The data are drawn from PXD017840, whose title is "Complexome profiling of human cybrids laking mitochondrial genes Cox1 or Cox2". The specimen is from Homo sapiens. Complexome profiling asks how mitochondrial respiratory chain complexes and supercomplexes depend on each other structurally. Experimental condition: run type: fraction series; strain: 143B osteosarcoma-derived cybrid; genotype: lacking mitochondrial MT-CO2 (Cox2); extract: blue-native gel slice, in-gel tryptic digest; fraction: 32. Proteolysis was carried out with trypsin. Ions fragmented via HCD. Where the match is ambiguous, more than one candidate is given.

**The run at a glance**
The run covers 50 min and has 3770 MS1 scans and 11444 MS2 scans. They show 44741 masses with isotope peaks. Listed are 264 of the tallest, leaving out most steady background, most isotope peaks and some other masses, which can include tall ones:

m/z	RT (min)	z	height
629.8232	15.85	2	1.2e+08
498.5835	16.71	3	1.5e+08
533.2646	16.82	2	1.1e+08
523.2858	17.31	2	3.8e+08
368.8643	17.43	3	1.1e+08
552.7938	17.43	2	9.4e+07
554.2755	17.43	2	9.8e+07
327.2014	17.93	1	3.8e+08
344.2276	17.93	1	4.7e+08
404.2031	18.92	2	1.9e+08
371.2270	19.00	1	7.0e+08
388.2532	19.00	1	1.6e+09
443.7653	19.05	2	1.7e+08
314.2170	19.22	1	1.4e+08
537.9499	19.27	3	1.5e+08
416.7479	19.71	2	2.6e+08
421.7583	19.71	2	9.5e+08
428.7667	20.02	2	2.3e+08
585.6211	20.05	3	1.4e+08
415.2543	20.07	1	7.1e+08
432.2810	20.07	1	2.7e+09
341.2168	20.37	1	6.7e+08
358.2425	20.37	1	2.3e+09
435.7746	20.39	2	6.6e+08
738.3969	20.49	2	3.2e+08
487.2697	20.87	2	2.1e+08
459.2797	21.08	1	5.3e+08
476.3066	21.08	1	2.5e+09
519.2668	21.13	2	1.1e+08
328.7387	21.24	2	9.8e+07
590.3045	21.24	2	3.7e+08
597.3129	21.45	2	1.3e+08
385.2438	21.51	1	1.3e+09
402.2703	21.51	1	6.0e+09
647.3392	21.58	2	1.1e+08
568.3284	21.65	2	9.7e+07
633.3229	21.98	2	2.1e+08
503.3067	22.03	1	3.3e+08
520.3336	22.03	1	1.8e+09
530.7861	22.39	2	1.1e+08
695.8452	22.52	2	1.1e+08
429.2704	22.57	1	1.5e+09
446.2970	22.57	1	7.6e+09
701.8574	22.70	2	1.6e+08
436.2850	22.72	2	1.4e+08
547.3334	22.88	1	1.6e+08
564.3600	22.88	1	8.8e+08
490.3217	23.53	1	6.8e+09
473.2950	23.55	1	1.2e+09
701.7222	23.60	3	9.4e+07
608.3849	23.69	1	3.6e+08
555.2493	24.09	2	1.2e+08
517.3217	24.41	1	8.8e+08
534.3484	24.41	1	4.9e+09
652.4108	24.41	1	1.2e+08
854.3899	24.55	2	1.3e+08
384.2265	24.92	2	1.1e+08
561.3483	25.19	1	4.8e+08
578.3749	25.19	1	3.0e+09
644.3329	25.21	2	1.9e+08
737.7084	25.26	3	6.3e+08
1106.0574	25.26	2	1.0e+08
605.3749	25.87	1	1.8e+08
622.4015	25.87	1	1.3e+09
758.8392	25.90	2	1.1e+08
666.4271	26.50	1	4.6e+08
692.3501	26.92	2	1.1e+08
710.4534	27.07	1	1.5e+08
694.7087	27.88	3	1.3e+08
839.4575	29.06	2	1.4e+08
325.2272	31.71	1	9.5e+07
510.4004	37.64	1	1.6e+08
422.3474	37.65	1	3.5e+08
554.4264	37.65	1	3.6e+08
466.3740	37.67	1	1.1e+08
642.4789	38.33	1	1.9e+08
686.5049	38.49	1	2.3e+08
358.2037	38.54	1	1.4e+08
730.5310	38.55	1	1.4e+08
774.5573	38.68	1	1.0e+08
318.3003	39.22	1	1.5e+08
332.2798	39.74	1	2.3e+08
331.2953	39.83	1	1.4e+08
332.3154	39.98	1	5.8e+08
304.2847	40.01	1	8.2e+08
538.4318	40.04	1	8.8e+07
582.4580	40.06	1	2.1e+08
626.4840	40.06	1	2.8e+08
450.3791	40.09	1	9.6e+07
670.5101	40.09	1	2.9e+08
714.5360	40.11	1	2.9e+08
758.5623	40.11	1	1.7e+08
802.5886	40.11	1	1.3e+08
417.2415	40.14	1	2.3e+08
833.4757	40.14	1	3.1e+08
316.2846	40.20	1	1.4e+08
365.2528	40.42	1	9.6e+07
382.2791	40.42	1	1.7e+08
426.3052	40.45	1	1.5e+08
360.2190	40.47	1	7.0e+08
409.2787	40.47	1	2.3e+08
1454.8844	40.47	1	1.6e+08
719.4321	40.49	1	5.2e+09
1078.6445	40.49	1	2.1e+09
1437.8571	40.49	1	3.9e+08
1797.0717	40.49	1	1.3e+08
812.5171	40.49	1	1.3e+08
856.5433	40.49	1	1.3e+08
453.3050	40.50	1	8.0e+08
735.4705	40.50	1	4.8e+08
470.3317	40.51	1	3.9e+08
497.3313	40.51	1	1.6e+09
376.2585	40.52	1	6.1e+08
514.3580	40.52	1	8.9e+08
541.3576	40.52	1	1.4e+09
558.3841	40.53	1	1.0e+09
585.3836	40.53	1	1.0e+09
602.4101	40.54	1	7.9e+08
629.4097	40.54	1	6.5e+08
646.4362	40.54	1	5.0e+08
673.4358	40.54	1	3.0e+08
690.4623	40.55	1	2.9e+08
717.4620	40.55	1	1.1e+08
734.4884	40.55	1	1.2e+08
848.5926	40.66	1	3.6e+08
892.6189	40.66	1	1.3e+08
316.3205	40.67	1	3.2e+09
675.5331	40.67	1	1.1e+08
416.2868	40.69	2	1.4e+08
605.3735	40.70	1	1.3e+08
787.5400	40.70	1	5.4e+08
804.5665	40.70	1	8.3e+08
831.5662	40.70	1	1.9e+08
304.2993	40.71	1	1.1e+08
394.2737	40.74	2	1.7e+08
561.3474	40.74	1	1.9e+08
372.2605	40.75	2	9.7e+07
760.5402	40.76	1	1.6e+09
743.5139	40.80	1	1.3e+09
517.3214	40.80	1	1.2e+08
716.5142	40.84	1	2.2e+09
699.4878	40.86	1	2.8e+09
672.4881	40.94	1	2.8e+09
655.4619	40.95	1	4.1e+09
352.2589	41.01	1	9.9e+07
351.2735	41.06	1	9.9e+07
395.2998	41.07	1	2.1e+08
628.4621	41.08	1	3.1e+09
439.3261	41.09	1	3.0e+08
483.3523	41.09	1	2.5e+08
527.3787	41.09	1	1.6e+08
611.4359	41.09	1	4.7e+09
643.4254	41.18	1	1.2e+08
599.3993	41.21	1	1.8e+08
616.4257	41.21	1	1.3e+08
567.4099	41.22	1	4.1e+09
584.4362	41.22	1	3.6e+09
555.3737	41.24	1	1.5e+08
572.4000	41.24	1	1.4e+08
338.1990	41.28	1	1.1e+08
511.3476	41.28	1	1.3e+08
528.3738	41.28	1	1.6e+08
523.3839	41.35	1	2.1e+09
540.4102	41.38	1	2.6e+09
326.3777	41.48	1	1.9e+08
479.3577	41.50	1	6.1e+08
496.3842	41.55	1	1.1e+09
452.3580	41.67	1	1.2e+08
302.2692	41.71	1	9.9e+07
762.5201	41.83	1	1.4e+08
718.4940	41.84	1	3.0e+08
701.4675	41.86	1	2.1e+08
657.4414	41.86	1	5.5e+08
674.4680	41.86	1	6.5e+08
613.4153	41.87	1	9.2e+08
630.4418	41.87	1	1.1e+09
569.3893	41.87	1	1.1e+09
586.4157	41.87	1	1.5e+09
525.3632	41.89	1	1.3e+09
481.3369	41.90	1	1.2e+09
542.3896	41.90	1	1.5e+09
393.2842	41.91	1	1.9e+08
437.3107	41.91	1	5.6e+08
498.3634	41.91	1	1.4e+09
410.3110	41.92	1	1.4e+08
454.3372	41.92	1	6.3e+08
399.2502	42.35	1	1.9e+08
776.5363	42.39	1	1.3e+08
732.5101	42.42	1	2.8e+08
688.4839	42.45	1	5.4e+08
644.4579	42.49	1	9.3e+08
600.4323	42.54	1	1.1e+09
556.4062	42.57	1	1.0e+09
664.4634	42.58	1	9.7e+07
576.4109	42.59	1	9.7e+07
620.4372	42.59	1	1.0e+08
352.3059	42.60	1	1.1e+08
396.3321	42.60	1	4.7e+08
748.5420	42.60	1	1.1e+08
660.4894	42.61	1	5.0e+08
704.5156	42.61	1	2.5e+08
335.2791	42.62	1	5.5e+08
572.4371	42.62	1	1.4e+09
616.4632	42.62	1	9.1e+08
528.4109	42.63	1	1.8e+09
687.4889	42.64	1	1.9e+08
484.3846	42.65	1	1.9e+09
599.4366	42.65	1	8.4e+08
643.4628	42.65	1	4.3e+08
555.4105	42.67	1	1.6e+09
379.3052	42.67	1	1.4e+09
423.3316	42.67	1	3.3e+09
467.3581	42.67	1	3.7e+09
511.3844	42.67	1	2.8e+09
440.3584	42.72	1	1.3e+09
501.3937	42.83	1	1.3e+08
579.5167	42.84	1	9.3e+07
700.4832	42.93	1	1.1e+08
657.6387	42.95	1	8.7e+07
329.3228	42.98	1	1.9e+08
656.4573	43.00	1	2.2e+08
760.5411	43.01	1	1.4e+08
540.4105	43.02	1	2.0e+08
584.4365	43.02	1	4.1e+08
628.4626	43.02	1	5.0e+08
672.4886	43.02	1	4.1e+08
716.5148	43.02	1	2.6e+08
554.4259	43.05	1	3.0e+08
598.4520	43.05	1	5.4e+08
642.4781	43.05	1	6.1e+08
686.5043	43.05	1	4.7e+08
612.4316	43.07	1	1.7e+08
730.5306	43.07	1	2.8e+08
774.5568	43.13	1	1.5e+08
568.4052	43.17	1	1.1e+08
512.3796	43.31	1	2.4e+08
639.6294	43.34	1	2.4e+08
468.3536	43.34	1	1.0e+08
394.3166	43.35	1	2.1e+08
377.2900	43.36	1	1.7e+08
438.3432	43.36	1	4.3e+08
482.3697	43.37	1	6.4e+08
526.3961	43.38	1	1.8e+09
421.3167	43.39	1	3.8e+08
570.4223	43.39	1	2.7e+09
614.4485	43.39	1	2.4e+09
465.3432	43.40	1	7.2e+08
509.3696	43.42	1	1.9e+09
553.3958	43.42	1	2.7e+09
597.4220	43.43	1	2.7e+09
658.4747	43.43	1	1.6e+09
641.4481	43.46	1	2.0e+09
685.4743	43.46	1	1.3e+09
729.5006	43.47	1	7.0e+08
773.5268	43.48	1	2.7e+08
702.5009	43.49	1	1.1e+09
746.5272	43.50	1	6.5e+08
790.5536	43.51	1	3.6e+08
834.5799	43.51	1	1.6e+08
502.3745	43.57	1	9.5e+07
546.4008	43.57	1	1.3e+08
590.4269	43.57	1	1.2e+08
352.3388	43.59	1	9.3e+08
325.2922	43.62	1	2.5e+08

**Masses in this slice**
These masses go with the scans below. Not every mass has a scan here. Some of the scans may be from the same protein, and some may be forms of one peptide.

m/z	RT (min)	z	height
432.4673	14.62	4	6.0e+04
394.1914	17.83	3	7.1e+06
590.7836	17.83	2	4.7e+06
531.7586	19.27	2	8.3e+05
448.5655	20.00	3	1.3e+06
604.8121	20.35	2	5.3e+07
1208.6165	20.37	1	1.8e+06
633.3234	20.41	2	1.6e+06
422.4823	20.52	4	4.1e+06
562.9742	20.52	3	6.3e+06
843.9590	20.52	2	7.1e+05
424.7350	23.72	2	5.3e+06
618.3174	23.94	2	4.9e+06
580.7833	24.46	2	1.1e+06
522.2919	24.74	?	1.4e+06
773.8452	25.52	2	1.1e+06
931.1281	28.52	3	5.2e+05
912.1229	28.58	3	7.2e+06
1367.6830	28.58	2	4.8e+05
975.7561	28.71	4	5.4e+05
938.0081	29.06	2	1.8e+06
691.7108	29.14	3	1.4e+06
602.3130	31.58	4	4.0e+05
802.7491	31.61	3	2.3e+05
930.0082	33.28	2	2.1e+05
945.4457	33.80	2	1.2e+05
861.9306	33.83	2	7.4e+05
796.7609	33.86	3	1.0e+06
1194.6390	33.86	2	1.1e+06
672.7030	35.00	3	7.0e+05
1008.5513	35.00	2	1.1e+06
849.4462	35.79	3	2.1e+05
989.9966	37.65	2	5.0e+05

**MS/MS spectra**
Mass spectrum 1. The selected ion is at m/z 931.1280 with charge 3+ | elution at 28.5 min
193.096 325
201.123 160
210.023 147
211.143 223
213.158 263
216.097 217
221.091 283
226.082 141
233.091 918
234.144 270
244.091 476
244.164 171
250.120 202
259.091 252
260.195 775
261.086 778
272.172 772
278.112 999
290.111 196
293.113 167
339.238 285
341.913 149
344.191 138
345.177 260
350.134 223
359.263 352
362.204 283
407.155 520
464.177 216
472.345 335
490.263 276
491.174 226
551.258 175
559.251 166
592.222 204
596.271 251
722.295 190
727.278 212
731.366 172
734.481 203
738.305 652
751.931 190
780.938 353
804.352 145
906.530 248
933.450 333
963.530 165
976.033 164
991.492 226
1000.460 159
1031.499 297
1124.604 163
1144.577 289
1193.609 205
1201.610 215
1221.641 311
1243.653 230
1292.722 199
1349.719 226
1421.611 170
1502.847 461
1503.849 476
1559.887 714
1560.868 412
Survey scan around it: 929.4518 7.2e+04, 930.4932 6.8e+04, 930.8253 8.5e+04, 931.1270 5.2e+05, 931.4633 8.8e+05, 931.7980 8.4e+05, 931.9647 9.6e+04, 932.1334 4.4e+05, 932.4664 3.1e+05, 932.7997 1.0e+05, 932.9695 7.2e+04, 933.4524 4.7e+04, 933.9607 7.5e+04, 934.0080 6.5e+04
Peak identities:
250.12	a2
260.20	y2
261.09	b2-NH3
278.11	b2
339.24	internal PIK
350.13	internal GYE
359.26	y3
407.16	b3
472.35	y4
734.48	y6
751.93	y13(2+)
906.53	y8
976.03	y17(2+)
1292.72	y11
1502.85	y13
1503.85	y13 13C
Shortlist:
  YNEE[+57.0215]TFGYEVPIKEEGDYVLVLK, 0.25
  YNEETFGYE[+57.0215]VPIKEEGDYVLVLK, 0.10
  YNE[+57.0215]ETFGYEVPIKEEGDYVLVLK, 0.10
  YNEETFGYEVPIKEE[+57.0215]GDYVLVLK, 0.10
  anything else, 0.45
Same sequence; the site is what is uncertain.
Protein: Malectin (MLEC, Q14165), if the peptide is right

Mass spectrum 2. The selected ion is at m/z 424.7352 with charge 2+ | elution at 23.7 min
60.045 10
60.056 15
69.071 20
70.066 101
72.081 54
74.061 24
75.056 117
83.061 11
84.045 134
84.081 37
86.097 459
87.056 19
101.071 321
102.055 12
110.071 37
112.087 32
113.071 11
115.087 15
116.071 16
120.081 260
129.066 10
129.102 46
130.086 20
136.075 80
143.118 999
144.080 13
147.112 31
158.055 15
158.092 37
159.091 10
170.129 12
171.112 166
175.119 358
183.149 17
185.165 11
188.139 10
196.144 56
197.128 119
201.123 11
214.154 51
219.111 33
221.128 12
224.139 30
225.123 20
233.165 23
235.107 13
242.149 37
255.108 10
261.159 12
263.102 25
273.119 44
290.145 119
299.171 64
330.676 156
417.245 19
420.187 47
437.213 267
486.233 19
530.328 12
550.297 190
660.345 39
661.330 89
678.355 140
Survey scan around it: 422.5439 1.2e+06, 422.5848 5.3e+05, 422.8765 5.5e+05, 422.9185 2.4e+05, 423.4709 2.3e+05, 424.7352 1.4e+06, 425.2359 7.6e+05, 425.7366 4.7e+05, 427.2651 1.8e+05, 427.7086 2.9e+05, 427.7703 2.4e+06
Peak identities:
84.05	imm. Q-NH3
86.10	imm. L/I
101.07	imm. Q
112.09	imm. R-NH3
120.08	imm. F
143.12	a2
158.09	y1-NH3
171.11	b2
175.12	y1
214.15	internal IQ-CO
233.17	internal LF-CO
235.11	internal FD-CO
242.15	internal IQ
261.16	internal LF
263.10	internal FD
273.12	y2-NH3
290.15	y2
299.17	b3
330.68	y5-H2O(2+)
420.19	y3-NH3
437.21	y3
550.30	y4
660.35	y5-H2O
661.33	y5-NH3
678.36	y5
Shortlist:
  GIQLFDR, 0.99
Protein: Sodium bicarbonate cotransporter 3 (SLC4A7, Q9Y6M7) (or a close relative)

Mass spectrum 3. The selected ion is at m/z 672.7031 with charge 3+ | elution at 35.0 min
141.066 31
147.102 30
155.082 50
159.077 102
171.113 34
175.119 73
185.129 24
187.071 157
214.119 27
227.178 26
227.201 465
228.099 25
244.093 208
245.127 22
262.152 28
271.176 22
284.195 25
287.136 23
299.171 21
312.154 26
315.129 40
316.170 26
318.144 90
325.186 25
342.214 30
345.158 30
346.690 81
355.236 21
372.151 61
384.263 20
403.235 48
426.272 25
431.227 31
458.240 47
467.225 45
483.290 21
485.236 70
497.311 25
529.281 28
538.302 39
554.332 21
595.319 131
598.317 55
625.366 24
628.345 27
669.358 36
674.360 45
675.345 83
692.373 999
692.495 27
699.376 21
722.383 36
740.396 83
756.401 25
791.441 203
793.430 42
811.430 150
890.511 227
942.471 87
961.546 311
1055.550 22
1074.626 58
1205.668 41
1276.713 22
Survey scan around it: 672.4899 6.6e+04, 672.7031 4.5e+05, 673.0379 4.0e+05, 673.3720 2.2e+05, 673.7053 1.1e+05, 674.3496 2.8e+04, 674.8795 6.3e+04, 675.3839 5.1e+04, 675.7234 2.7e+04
Peak identities:
155.08	internal PG
159.08	a2
171.11	internal GL
175.12	y1
185.13	internal LA
187.07	b2
214.12	internal AAA
244.09	b3
245.13	y2-NH3
262.15	y2
284.20	internal GLL
287.14	a4
299.17	internal GAGL
315.13	b4
316.17	internal AMI
318.14	internal PGY
345.16	internal AAAM
346.69	y6(2+)
355.24	internal AGLL
372.15	b5
431.23	internal PGYI
467.23	b6-H2O
485.24	b6
538.30	y4
595.32	y5
598.32	b7
669.36	b8
674.36	y6-H2O
675.35	y6-NH3
692.37	y6
722.38	b9-H2O
740.40	b9
791.44	y7
811.43	b10
890.51	y8
942.47	b11
961.55	y9
1055.55	b12
1074.63	y10
1205.67	y11
1276.71	y12
Shortlist:
  DAGAGLLAAAMIAVVPGYISR, 0.99
Protein: Dolichyl-diphosphooligosaccharide--protein glycosyltransferase subunit STT3A (STT3A, P46977)

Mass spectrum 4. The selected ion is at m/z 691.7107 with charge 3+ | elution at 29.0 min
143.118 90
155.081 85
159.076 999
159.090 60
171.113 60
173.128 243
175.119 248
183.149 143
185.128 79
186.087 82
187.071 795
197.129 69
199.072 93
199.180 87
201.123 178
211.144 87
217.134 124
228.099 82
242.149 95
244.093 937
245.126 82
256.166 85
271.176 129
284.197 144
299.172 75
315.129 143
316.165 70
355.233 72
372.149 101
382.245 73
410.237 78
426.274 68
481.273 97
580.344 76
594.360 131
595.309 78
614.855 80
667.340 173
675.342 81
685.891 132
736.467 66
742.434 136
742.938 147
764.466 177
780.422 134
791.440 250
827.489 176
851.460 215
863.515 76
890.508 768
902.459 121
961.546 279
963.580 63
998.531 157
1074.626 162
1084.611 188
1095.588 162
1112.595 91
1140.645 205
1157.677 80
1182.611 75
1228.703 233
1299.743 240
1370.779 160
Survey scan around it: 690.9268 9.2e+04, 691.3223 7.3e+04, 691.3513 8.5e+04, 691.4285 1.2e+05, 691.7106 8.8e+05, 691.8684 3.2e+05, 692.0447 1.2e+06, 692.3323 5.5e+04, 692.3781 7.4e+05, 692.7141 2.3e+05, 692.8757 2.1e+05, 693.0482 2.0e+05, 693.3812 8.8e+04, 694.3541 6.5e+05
Peak identities: -
Shortlist: unidentified

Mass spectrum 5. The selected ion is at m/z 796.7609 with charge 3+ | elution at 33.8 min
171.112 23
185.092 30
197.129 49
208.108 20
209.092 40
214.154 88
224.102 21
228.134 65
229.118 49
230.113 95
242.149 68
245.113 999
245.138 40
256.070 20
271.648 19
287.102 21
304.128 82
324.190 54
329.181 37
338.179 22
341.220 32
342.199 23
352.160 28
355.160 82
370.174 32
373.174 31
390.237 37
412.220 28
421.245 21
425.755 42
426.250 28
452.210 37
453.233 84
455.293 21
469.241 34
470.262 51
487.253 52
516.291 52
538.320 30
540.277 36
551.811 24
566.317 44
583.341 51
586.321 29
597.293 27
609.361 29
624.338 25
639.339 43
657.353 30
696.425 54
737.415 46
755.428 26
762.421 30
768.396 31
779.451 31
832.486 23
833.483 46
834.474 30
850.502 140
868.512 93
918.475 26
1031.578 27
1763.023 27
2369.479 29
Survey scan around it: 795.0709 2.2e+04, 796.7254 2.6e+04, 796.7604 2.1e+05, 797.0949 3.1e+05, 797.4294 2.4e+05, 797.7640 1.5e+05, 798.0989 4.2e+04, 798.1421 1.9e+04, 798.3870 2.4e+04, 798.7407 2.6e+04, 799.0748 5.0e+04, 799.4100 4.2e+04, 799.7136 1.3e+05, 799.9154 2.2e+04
Peak identities:
171.11	internal AV
214.15	a2
228.13	internal QV
229.12	internal VE
230.11	internal TQ
242.15	b2
245.11	y2
324.19	b3-NH3
329.18	internal TQV
341.22	b3
342.20	internal IVE
355.16	y3-H2O
373.17	y3
453.23	b4-NH3
470.26	b4
566.32	b5-NH3
583.34	b5
696.43	b6
779.45	b7-H2O
850.50	b8-H2O
868.51	b8
1031.58	b9
Shortlist:
  QIVEILTAYASAVGIGTTQVQPE, 0.90
Protein: MICOS complex subunit MIC60 (IMMT, Q16891)

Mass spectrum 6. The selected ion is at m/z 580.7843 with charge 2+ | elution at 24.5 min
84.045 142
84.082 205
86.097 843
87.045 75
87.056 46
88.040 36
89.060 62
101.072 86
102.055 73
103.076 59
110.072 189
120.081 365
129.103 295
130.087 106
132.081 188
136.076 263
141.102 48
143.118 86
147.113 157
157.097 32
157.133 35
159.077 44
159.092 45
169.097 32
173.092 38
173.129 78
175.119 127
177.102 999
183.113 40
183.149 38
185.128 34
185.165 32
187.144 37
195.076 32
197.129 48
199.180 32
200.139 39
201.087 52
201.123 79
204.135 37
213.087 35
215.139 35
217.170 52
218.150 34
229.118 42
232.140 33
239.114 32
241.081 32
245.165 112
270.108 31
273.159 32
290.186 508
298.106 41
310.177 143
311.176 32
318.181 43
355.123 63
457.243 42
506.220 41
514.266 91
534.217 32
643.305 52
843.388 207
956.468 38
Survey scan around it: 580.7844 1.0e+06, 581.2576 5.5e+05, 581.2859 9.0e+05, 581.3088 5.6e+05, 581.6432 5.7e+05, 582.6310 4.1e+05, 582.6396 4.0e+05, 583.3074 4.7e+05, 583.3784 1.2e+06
Peak identities: -
Shortlist: not identified

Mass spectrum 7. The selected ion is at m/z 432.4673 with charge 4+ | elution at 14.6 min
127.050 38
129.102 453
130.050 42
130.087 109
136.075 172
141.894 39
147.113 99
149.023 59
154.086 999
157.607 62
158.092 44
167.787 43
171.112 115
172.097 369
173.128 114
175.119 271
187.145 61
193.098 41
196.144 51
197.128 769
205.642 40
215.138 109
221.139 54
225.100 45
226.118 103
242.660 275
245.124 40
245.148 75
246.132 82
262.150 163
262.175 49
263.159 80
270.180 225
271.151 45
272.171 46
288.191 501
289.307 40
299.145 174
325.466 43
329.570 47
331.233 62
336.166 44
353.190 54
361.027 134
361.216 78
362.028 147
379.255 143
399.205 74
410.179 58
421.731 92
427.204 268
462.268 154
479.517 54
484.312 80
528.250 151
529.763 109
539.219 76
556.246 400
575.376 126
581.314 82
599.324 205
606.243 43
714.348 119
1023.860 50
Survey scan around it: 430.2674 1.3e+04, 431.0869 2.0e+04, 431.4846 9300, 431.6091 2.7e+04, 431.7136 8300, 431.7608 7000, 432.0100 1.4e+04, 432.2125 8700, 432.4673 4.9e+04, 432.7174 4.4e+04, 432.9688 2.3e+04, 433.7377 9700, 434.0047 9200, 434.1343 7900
Peak identities:
158.09	y1-NH3
175.12	y1
245.12	y2-NH3
262.15	y2
271.15	a2
299.15	b2
361.22	y3
399.21	a3
410.18	b3-NH3
421.73	y7(2+)
427.20	b3
462.27	y4
528.25	a4
529.76	y9(2+)
539.22	b4-NH3
556.25	b4
581.31	y5-H2O
599.32	y5
714.35	y6
Shortlist:
  [+27.9949]-NRQEITDKDHTVSR, 0.90
Protein: Rho-associated protein kinase 1 (ROCK1, Q13464)

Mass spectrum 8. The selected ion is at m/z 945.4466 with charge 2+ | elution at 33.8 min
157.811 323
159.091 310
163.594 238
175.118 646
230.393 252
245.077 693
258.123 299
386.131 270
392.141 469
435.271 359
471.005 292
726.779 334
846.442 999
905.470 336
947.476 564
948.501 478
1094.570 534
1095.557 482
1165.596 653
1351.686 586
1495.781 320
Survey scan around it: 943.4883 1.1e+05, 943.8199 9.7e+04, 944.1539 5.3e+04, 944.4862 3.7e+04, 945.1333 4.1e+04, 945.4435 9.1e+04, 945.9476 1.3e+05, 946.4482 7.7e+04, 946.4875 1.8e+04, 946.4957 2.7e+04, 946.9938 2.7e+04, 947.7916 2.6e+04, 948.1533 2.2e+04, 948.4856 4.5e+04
Peak identities:
159.09	imm. W
175.12	y1
245.08	b2
258.12	internal WA
392.14	b3
435.27	y3
846.44	y8
947.48	y9
1094.57	y10
1165.60	y11
1351.69	y12
Shortlist:
  EDFFWAFTPAAGDFIR, 0.99
Protein: Alpha-1,3-mannosyl-glycoprotein 4-beta-N-acetylglucosaminyltransferase B (MGAT4B, Q9UQ53)

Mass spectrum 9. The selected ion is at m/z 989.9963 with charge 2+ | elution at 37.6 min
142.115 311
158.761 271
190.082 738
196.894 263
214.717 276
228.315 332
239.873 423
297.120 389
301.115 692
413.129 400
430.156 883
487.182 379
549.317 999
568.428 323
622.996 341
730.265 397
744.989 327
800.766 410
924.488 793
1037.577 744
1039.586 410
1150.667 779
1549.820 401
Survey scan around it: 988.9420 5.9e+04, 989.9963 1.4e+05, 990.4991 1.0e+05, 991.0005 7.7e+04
Peak identities:
301.12	b2
413.13	b3-NH3
430.16	b3
487.18	b4
549.32	y4
730.27	b6
924.49	y7
1037.58	y8
1150.67	y9
1549.82	y13
Shortlist:
  [+57.0215]-DQEGQDVLLFIDNIFR, 0.70
  anything else, 0.30
Protein: ATP synthase F(1) complex subunit beta, mitochondrial (ATP5F1B, P06576), if the peptide is right

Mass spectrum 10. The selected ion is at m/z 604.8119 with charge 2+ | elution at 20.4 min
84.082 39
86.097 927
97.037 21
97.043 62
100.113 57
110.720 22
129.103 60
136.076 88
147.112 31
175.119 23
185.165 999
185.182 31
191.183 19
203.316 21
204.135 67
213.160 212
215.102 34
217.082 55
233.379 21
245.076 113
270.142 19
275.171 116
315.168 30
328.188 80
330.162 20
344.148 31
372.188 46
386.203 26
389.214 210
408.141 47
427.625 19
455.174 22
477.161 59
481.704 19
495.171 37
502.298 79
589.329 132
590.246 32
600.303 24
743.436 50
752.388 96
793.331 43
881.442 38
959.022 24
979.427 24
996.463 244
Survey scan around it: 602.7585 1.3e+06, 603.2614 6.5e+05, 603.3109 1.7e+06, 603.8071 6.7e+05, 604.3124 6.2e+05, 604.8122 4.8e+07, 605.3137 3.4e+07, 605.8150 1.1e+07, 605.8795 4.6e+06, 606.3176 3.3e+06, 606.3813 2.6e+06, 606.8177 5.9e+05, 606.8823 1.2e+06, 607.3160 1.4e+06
Peak identities:
84.08	imm. K-NH3
86.10	imm. L/I
129.10	y1-H2O
136.08	imm. Y
147.11	y1
185.17	a2
204.14	y2
213.16	b2
215.10	internal VD
217.08	internal DE-CO
245.08	internal DE
275.17	y3
315.17	internal SLN
328.19	b3
344.15	internal VDE
372.19	y4-NH3
386.20	internal SLNA
389.21	y4
408.14	internal DEY
495.17	internal DEYS
502.30	y5
589.33	y6
752.39	y7
881.44	y8
979.43	y9-NH3
996.46	y9
Shortlist:
  LVDEYSLNAGK, 0.99
Protein: Hexokinase-1 (HK1, P19367)

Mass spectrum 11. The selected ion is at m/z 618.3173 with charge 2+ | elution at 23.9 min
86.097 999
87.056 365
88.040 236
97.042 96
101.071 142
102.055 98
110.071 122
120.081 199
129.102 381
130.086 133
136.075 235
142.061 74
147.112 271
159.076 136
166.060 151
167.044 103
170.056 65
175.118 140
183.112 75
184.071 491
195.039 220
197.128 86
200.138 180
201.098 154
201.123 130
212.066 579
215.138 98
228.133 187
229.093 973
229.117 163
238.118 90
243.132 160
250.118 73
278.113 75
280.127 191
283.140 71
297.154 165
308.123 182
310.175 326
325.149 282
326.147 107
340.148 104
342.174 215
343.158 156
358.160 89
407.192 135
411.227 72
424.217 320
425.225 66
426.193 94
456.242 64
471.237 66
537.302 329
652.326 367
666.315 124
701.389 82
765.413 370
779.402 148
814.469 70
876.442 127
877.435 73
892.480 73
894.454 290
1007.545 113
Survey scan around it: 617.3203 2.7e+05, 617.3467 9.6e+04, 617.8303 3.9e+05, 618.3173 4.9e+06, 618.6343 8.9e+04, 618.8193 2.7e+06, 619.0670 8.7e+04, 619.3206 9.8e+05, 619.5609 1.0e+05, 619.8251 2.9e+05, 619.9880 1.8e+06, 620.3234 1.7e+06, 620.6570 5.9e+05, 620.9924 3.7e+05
Peak identities:
86.10	imm. L/I
87.06	a1
88.04	imm. D
102.06	imm. E
129.10	y1-H2O
130.09	y1-NH3
136.08	imm. Y
147.11	y1
200.14	internal NL-CO
201.10	a2
201.12	internal ID-CO
212.07	b2-NH3
215.14	internal LE-CO
228.13	internal NL
229.09	b2
229.12	internal ID
243.13	internal LE
250.12	internal NY-CO
278.11	internal NY
310.18	y2
325.15	b3-NH3
340.15	internal EID-H2O
342.17	b3
343.16	internal DLN
358.16	internal EID
407.19	y3-NH3
424.22	y3
456.24	internal IDLN
537.30	y4
652.33	y5
765.41	y6
876.44	y7-H2O
877.44	y7-NH3
894.45	y7
1007.55	y8
Shortlist:
  NNLEIDLNYK, 0.99
Protein: Rho-associated protein kinase 1 (ROCK1, Q13464)

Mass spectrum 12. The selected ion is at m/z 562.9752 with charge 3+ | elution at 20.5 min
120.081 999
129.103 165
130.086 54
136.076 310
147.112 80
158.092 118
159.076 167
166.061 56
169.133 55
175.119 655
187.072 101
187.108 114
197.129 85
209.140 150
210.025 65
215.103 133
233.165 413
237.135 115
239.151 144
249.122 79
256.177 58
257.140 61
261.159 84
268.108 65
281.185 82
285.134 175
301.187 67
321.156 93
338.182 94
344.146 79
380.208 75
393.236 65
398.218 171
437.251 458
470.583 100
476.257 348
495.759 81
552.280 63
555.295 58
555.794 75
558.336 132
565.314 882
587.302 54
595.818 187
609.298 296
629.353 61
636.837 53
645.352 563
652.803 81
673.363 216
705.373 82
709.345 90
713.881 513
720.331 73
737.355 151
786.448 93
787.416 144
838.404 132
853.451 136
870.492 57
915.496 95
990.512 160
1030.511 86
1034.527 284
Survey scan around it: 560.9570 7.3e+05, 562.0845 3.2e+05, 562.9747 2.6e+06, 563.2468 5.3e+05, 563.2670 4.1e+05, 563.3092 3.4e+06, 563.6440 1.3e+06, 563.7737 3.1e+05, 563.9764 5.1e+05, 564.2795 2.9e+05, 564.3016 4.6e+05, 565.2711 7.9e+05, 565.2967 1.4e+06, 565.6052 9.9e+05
Peak identities:
120.08	imm. F
136.08	imm. Y
158.09	y1-NH3
169.13	internal PV-CO
175.12	y1
187.11	internal DV-CO
197.13	internal PV
209.14	internal HV-CO
215.10	internal DV
233.17	a2
237.14	internal HV
256.18	internal VR
257.14	internal FH-CO
261.16	b2
285.13	internal FH
321.16	y2-NH3
338.18	y2
380.21	b3-H2O
393.24	internal HVR
398.22	b3
437.25	y3
476.26	y12(3+)
552.28	y4
587.30	y10-NH3(2+)
595.82	y10(2+)
609.30	y5
636.84	y11-NH3(2+)
645.35	y11(2+)
705.37	y12-NH3(2+)
713.88	y12(2+)
720.33	y6-NH3
737.36	y6
787.42	y13(2+)
838.40	y7
1034.53	y9
Shortlist:
  LFHVRPVTQGDVYR, 0.99
Protein: Rho-associated protein kinase 1 (ROCK1, Q13464)

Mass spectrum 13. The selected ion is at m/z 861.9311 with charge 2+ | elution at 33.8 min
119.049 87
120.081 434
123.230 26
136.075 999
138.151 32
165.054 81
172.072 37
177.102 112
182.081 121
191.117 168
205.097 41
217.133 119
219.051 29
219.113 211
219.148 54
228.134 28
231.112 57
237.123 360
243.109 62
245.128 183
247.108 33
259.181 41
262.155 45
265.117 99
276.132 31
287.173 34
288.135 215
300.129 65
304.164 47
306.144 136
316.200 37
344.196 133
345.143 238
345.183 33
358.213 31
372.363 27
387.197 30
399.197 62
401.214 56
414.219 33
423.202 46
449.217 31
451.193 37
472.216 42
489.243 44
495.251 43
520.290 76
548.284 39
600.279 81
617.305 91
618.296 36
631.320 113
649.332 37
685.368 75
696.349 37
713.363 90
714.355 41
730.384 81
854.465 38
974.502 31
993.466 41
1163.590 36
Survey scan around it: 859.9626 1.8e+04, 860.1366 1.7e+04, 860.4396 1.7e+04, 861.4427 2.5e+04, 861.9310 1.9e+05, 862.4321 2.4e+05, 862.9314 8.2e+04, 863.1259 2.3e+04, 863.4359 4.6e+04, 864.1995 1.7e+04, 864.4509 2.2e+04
Peak identities:
120.08	imm. F
136.08	imm. Y
172.07	internal GN
177.10	internal GF-CO
182.08	y1
191.12	a2
205.10	internal GF
217.13	internal PF-CO
219.11	b2
237.12	internal TY-CO
243.11	internal NQ
245.13	internal PF
247.11	internal TY-H2O
265.12	internal TY
288.14	internal GFT-H2O
300.13	internal GNQ
304.16	internal FVG
306.14	internal GFT
344.20	internal PFV
345.14	y2
358.21	internal LPF
399.20	internal VGNQ
401.21	internal PFVG
472.22	b5-NH3
489.24	b5
548.28	internal PFVGF
600.28	b6-NH3
617.31	b6
649.33	internal PFVGFT
713.36	b7-NH3
730.38	b7
974.50	b9
993.47	y8
Shortlist:
  AFVGNQLPFVGFTYY, 0.99
Protein: Rho-associated protein kinase 1 (ROCK1, Q13464)

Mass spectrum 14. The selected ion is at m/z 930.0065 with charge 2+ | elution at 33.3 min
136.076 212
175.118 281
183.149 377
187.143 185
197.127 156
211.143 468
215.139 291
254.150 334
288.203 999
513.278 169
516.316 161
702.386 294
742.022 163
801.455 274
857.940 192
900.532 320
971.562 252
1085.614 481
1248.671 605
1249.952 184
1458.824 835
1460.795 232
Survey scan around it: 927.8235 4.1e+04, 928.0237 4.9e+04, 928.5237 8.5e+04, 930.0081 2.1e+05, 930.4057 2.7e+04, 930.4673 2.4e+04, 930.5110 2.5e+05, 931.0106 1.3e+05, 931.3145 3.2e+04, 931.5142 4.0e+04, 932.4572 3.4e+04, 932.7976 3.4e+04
Peak identities:
136.08	imm. Y
175.12	y1
183.15	internal PL-CO
187.14	a2
197.13	b2-H2O
211.14	internal PL
215.14	b2
254.15	b3-H2O
288.20	y2
516.32	y4
702.39	y5
801.46	y6
900.53	y7
971.56	y8
1085.61	y9
1248.67	y10
1458.82	y12
Shortlist:
  ITGEPLYNAVVWLDLR, 0.90
  LTGEPLYNAVVWLDLR, 0.10
Leucine and isoleucine cannot be told apart here.
Protein: Glycerol kinase 3 (GK3, Q14409) (or a close relative)

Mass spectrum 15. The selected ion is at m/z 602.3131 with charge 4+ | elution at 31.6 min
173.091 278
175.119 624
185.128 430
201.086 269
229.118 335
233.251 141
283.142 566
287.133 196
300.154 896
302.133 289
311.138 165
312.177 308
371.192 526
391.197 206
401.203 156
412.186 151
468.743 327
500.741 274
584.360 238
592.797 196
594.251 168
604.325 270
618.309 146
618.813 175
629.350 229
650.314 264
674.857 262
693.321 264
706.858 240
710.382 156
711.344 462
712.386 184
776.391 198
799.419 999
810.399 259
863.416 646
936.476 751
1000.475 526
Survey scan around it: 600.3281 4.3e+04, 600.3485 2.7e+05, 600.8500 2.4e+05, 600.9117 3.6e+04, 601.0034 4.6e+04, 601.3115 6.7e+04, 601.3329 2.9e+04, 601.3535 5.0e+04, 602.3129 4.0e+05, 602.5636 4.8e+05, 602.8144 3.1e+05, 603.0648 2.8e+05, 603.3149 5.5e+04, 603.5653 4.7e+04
Peak identities:
173.09	internal TA
175.12	y1
185.13	internal LA
201.09	internal AE
229.12	internal EV
283.14	a2
300.15	internal AEV
302.13	internal TAE
311.14	b2
312.18	y2
371.19	internal ALDA
401.20	internal TAEV
412.19	b3
468.74	y8-CH4SO(2+)
500.74	y8(2+)
592.80	y10(2+)
594.25	b5-H2O
629.35	y5
650.31	y11(2+)
674.86	y12-CH4SO(2+)
693.32	b6-H2O
706.86	y12(2+)
712.39	y6-CH4SO
776.39	y6
799.42	y7-CH4SO
810.40	b7
863.42	y7
936.48	y8-CH4SO
1000.48	y8
Shortlist:
  FYTAEVVLALDAIHSM[+15.9949]GFIHR, 0.99
Protein: Rho-associated protein kinase 1 (ROCK1, Q13464)

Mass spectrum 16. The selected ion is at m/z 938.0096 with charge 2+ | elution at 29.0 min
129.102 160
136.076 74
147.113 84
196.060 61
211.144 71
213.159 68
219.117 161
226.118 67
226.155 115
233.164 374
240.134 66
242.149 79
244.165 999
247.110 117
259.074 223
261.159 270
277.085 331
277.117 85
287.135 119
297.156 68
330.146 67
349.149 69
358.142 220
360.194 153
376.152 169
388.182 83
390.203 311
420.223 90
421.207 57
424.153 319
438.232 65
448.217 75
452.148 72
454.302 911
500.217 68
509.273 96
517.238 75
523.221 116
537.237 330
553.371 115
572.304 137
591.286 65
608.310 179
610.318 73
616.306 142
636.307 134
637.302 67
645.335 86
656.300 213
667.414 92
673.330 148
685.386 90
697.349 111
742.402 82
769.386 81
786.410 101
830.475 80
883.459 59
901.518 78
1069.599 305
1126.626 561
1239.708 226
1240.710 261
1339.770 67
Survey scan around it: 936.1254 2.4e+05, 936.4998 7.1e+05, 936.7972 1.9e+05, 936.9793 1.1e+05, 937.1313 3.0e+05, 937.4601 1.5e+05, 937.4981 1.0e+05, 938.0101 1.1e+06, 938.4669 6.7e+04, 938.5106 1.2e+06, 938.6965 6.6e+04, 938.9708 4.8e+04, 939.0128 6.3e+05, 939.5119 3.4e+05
Peak identities:
129.10	y1-H2O
136.08	imm. Y
147.11	y1
211.14	internal PL
213.16	internal VL
219.12	internal M[+15.9949]V-CO
226.12	internal GPA
226.16	y2-H2O
233.16	a2
240.13	internal PAA
244.17	y2
247.11	internal M[+15.9949]V
259.07	internal EM[+15.9949]-H2O
261.16	b2
277.09	internal EM[+15.9949]
277.12	internal FE
297.16	internal GPAA
349.15	internal AYN
358.14	internal EM[+15.9949]V-H2O
360.19	internal M[+15.9949]VL
376.15	internal EM[+15.9949]V
390.20	b3
424.15	internal FEM[+15.9949]
448.22	internal AYNV
454.30	y4
517.24	internal PAAYN
523.22	internal FEM[+15.9949]V
537.24	b4
553.37	y5
572.30	b5-CH4SO
608.31	a5
616.31	internal PAAYNV
636.31	b5
667.41	y6
830.48	y7
901.52	y8
1069.60	y10
1126.63	y11
1239.71	y12
1240.71	y12 13C
Shortlist:
  LFEM[+15.9949]VLGPAAYNVPLPK, 0.99
Protein: MICOS complex subunit MIC60 (IMMT, Q16891)

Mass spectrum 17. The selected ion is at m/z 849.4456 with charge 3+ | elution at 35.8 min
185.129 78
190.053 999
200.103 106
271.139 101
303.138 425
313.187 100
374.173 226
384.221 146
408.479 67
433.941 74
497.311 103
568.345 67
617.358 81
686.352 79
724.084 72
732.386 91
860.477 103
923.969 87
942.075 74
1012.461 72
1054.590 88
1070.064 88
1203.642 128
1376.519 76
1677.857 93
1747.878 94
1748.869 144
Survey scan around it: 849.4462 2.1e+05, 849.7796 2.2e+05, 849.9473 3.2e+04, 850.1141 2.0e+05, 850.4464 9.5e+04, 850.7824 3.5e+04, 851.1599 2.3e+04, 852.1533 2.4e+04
Peak identities:
185.13	internal IA
190.05	b1
200.10	internal AQ
271.14	internal AAQ
303.14	b2
313.19	internal AQL
374.17	b3
384.22	internal IAAQ
617.36	y5
686.35	b6
732.39	y6
860.48	y7
1203.64	y10
1747.88	y14
1748.87	y14 13C
Shortlist:
  [+42.0106]-M[+15.9949]IAAQLLAYYFTELKDDQVKK, 0.90
Protein: Hexokinase-1 (HK1, P19367)

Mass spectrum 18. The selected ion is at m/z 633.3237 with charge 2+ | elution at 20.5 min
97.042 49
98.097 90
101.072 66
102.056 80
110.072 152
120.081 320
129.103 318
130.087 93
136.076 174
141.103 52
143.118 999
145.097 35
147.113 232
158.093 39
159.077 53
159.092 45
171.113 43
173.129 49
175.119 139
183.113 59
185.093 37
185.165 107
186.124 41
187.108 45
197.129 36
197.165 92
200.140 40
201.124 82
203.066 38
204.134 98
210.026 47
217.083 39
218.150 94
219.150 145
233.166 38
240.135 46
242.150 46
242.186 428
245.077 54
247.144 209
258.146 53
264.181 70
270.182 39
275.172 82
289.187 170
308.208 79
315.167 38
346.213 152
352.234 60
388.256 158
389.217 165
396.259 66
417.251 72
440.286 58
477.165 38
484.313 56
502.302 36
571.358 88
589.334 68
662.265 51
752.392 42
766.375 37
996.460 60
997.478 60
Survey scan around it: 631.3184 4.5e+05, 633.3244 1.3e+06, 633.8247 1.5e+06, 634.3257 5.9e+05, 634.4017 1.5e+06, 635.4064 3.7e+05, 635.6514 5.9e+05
Compared with scan 10, the neutral mass is about 57.02 Da heavier. Shared peaks include scan 10's y1, y2, y3, y4, y5, y6, y7 and y9. Moved by the same mass: scan 10's b2 to 270.18.
Peak identities:
102.06	imm. E
129.10	y1-H2O
130.09	y1-NH3
136.08	imm. Y
143.12	a1
147.11	y1
171.11	b1
186.12	y2-H2O
187.11	y2-NH3
204.13	y2
242.19	a2
258.15	y3-NH3
270.18	b2
275.17	y3
315.17	internal SLN
389.22	y4
502.30	y5
589.33	y6
752.39	y7
996.46	y9
Shortlist:
  [+57.0215]-LVDEYSLNAGK, 0.90
Protein: Hexokinase-1 (HK1, P19367)

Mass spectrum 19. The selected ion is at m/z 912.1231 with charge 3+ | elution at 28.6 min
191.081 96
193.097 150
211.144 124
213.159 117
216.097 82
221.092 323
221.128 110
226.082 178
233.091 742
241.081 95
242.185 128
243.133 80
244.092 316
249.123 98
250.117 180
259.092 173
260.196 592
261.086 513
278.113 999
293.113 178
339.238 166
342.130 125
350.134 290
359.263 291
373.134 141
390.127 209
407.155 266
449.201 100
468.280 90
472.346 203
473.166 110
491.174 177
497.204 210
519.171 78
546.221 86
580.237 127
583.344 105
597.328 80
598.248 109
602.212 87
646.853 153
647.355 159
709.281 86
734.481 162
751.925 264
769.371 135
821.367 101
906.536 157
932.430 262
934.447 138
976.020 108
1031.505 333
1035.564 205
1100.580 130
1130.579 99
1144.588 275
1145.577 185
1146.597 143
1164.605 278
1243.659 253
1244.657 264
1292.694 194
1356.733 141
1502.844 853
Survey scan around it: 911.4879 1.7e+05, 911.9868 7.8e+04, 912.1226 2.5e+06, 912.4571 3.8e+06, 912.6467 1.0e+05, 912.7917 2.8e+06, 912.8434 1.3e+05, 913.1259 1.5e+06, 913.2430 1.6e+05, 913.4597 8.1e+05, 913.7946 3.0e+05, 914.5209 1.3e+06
Peak identities:
193.10	internal GY-CO
211.14	internal PI
213.16	internal VL
216.10	internal NE-CO
221.09	internal GY
221.13	internal TF-CO
226.08	internal NE-H2O
241.08	internal EE-H2O
242.19	y2-H2O
244.09	internal NE
249.12	internal TF
250.12	a2
259.09	internal EE
260.20	y2
261.09	b2-NH3
278.11	b2
293.11	internal YE
339.24	internal PIK
350.13	internal GYE
359.26	y3
373.13	internal NEE
390.13	b3-NH3
407.16	b3
449.20	internal GYEV
468.28	internal PIKE
472.35	y4
497.20	internal FGYE
519.17	b4-NH3
646.85	y11(2+)
647.36	y11(2+) 13C
734.48	y6
751.93	y13(2+)
906.54	y8
976.02	y17(2+)
1035.56	y9
1146.60	y10-H2O
1164.61	y10
1292.69	y11
1502.84	y13
Shortlist:
  YNEETFGYEVPIKEEGDYVLVLK, 0.99
Protein: Malectin (MLEC, Q14165)

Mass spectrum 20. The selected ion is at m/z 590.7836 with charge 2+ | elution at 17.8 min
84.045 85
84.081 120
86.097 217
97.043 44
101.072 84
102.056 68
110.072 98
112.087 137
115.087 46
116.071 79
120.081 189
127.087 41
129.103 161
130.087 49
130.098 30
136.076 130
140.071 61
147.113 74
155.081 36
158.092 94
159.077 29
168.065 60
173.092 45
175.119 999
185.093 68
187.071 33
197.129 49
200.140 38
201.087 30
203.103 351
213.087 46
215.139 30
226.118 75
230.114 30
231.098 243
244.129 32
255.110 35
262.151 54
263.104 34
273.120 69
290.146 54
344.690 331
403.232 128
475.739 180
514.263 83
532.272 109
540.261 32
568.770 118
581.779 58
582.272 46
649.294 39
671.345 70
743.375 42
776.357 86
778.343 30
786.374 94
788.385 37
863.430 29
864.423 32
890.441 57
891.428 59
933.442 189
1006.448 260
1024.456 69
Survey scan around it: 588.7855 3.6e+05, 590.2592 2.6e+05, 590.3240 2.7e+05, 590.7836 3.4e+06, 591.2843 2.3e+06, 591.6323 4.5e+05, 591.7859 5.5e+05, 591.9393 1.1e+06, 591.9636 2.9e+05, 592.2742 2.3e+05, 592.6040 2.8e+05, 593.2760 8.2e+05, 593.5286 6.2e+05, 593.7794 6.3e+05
Peak identities:
84.05	imm. E-H2O
86.10	imm. L/I
102.06	imm. E
112.09	imm. R-NH3
120.08	imm. F
158.09	y1-NH3
175.12	y1
203.10	a2
213.09	b2-H2O
231.10	b2
263.10	internal FD
273.12	y2-NH3
290.15	y2
344.69	y5(2+)
403.23	y3
475.74	y7(2+)
514.26	y4-H2O
532.27	y4
540.26	y8(2+)
581.78	precursor-H2O(2+)
582.27	precursor-NH3(2+)
649.29	b5
671.35	y5-NH3
778.34	b6
786.37	y6-NH3
863.43	a7
891.43	b7
933.44	y7-NH3
1006.45	b8
Shortlist:
  TEFDREIDR, 0.99
Protein: Hexokinase-1 (HK1, P19367)

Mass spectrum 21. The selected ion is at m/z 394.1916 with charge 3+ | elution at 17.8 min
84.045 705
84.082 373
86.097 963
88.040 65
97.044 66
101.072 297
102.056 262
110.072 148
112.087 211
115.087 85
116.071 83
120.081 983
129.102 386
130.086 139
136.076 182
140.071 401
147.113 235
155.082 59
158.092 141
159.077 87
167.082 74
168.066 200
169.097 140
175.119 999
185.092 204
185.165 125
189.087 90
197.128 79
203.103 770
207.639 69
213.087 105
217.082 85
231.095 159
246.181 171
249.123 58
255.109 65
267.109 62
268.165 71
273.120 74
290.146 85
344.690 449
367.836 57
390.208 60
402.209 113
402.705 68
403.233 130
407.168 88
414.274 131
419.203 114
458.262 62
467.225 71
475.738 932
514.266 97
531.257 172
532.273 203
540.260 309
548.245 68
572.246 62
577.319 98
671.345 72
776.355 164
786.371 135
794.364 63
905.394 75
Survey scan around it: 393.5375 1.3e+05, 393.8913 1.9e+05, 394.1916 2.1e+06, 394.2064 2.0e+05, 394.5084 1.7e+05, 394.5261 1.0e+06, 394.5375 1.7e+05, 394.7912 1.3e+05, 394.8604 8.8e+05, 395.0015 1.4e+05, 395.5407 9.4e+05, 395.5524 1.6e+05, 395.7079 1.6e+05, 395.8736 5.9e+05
The same neutral mass as scan 20, at another charge and at about the same time. Shared peaks include scan 20's b2, y1, y2, y3, y4, y5(2+), y7(2+) and y8(2+).
Peak identities:
84.05	imm. E-H2O
86.10	imm. L/I
88.04	imm. D
102.06	imm. E
112.09	imm. R-NH3
120.08	imm. F
158.09	y1-NH3
175.12	y1
203.10	a2
213.09	b2-H2O
231.10	b2
273.12	y2-NH3
290.15	y2
344.69	y5(2+)
403.23	y3
419.20	internal FDR
467.23	y7-NH3(2+)
475.74	y7(2+)
514.27	y4-H2O
531.26	y8-H2O(2+)
532.27	y4
540.26	y8(2+)
548.25	internal EFDR
671.35	y5-NH3
786.37	y6-NH3
Shortlist:
  TEFDREIDR, 0.99
Protein: Hexokinase-1 (HK1, P19367)

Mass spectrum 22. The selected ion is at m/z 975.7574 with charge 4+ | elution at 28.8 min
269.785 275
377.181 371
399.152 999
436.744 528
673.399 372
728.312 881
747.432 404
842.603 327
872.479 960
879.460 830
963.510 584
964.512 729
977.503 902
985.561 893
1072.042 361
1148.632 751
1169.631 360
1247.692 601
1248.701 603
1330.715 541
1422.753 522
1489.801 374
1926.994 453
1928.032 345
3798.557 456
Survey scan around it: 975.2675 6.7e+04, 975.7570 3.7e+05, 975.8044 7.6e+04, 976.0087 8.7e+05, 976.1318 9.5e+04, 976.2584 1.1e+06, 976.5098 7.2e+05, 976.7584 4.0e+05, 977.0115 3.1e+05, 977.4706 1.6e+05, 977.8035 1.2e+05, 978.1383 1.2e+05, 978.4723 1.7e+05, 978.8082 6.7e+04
Peak identities:
399.15	internal PADD
436.74	b9(2+)
673.40	b7
747.43	y7
872.48	b9
879.46	y16(2+)
963.51	y18(2+)
985.56	b10
1072.04	b21(2+)
1148.63	b11
1169.63	y10
1247.69	b12
1248.70	b12 13C
Shortlist:
  KGSITSVQAIYVPADDLTDPAPATTFAH[+57.0215]LDATTVLSR, 0.25
  KGSITSVQAIYVPADDLTDPAPATTFAHLD[+57.0215]ATTVLSR, 0.15
  anything else, 0.60
Same sequence; the site is what is uncertain.
Protein: ATP synthase F(1) complex subunit beta, mitochondrial (ATP5F1B, P06576), if the peptide is right

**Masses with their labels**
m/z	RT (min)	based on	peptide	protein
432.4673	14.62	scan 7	[+27.9949]-NRQEITDKDHTVSR	ROCK1
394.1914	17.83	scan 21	TEFDREIDR	HK1
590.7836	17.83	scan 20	TEFDREIDR	HK1
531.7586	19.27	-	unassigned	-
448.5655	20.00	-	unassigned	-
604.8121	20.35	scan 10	LVDEYSLNAGK	HK1
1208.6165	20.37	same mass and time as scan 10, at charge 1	LVDEYSLNAGK	HK1
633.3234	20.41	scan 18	[+57.0215]-LVDEYSLNAGK	HK1
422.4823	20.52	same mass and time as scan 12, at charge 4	LFHVRPVTQGDVYR	ROCK1
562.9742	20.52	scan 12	LFHVRPVTQGDVYR	ROCK1
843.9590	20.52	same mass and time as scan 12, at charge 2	LFHVRPVTQGDVYR	ROCK1
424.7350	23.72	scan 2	GIQLFDR	SLC4A7 (or a close relative)
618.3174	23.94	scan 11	NNLEIDLNYK	ROCK1
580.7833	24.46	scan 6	unassigned	-
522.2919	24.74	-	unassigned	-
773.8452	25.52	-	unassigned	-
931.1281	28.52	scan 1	YNEE[+57.0215]TFGYEVPIKEEGDYVLVLK (only a guess)	MLEC, if the peptide is right
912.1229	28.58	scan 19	YNEETFGYEVPIKEEGDYVLVLK	MLEC
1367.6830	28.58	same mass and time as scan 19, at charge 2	YNEETFGYEVPIKEEGDYVLVLK	MLEC
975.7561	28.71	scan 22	KGSITSVQAIYVPADDLTDPAPATTFAH[+57.0215]LDATTVLSR (only a guess)	ATP5F1B, if the peptide is right
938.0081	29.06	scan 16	LFEM[+15.9949]VLGPAAYNVPLPK	IMMT
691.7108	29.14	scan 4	unassigned	-
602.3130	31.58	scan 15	FYTAEVVLALDAIHSM[+15.9949]GFIHR	ROCK1
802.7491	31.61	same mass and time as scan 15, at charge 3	FYTAEVVLALDAIHSM[+15.9949]GFIHR	ROCK1
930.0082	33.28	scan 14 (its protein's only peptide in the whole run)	ITGEPLYNAVVWLDLR	GK3 (or a close relative) (rests on one peptide)
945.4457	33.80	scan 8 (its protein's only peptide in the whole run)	EDFFWAFTPAAGDFIR	MGAT4B (rests on one peptide)
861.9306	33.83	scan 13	AFVGNQLPFVGFTYY	ROCK1
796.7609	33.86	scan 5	QIVEILTAYASAVGIGTTQVQPE	IMMT
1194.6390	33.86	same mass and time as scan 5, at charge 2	QIVEILTAYASAVGIGTTQVQPE	IMMT
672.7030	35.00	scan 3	DAGAGLLAAAMIAVVPGYISR	STT3A
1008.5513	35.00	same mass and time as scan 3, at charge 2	DAGAGLLAAAMIAVVPGYISR	STT3A
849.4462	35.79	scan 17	[+42.0106]-M[+15.9949]IAAQLLAYYFTELKDDQVKK	HK1
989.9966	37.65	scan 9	[+57.0215]-DQEGQDVLLFIDNIFR (uncertain)	ATP5F1B, if the peptide is right

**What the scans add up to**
- Scans 5 and 16: 2 peptides of MICOS complex subunit MIC60 (IMMT, Q16891). These scans cover residues 85-101 and 736-758 of its 758 residues.
- Scans 7, 11, 12, 13 and 15: 5 peptides of Rho-associated protein kinase 1 (ROCK1, Q13464). These scans cover residues 177-197, 386-400, 667-676, 927-940 and 1173-1186 of its 1354 residues.
- Scans 10, 17, 18, 20 and 21: 3 peptides of Hexokinase-1 (HK1, P19367). These scans cover residues 1-21, 275-283 and 728-738 of its 917 residues.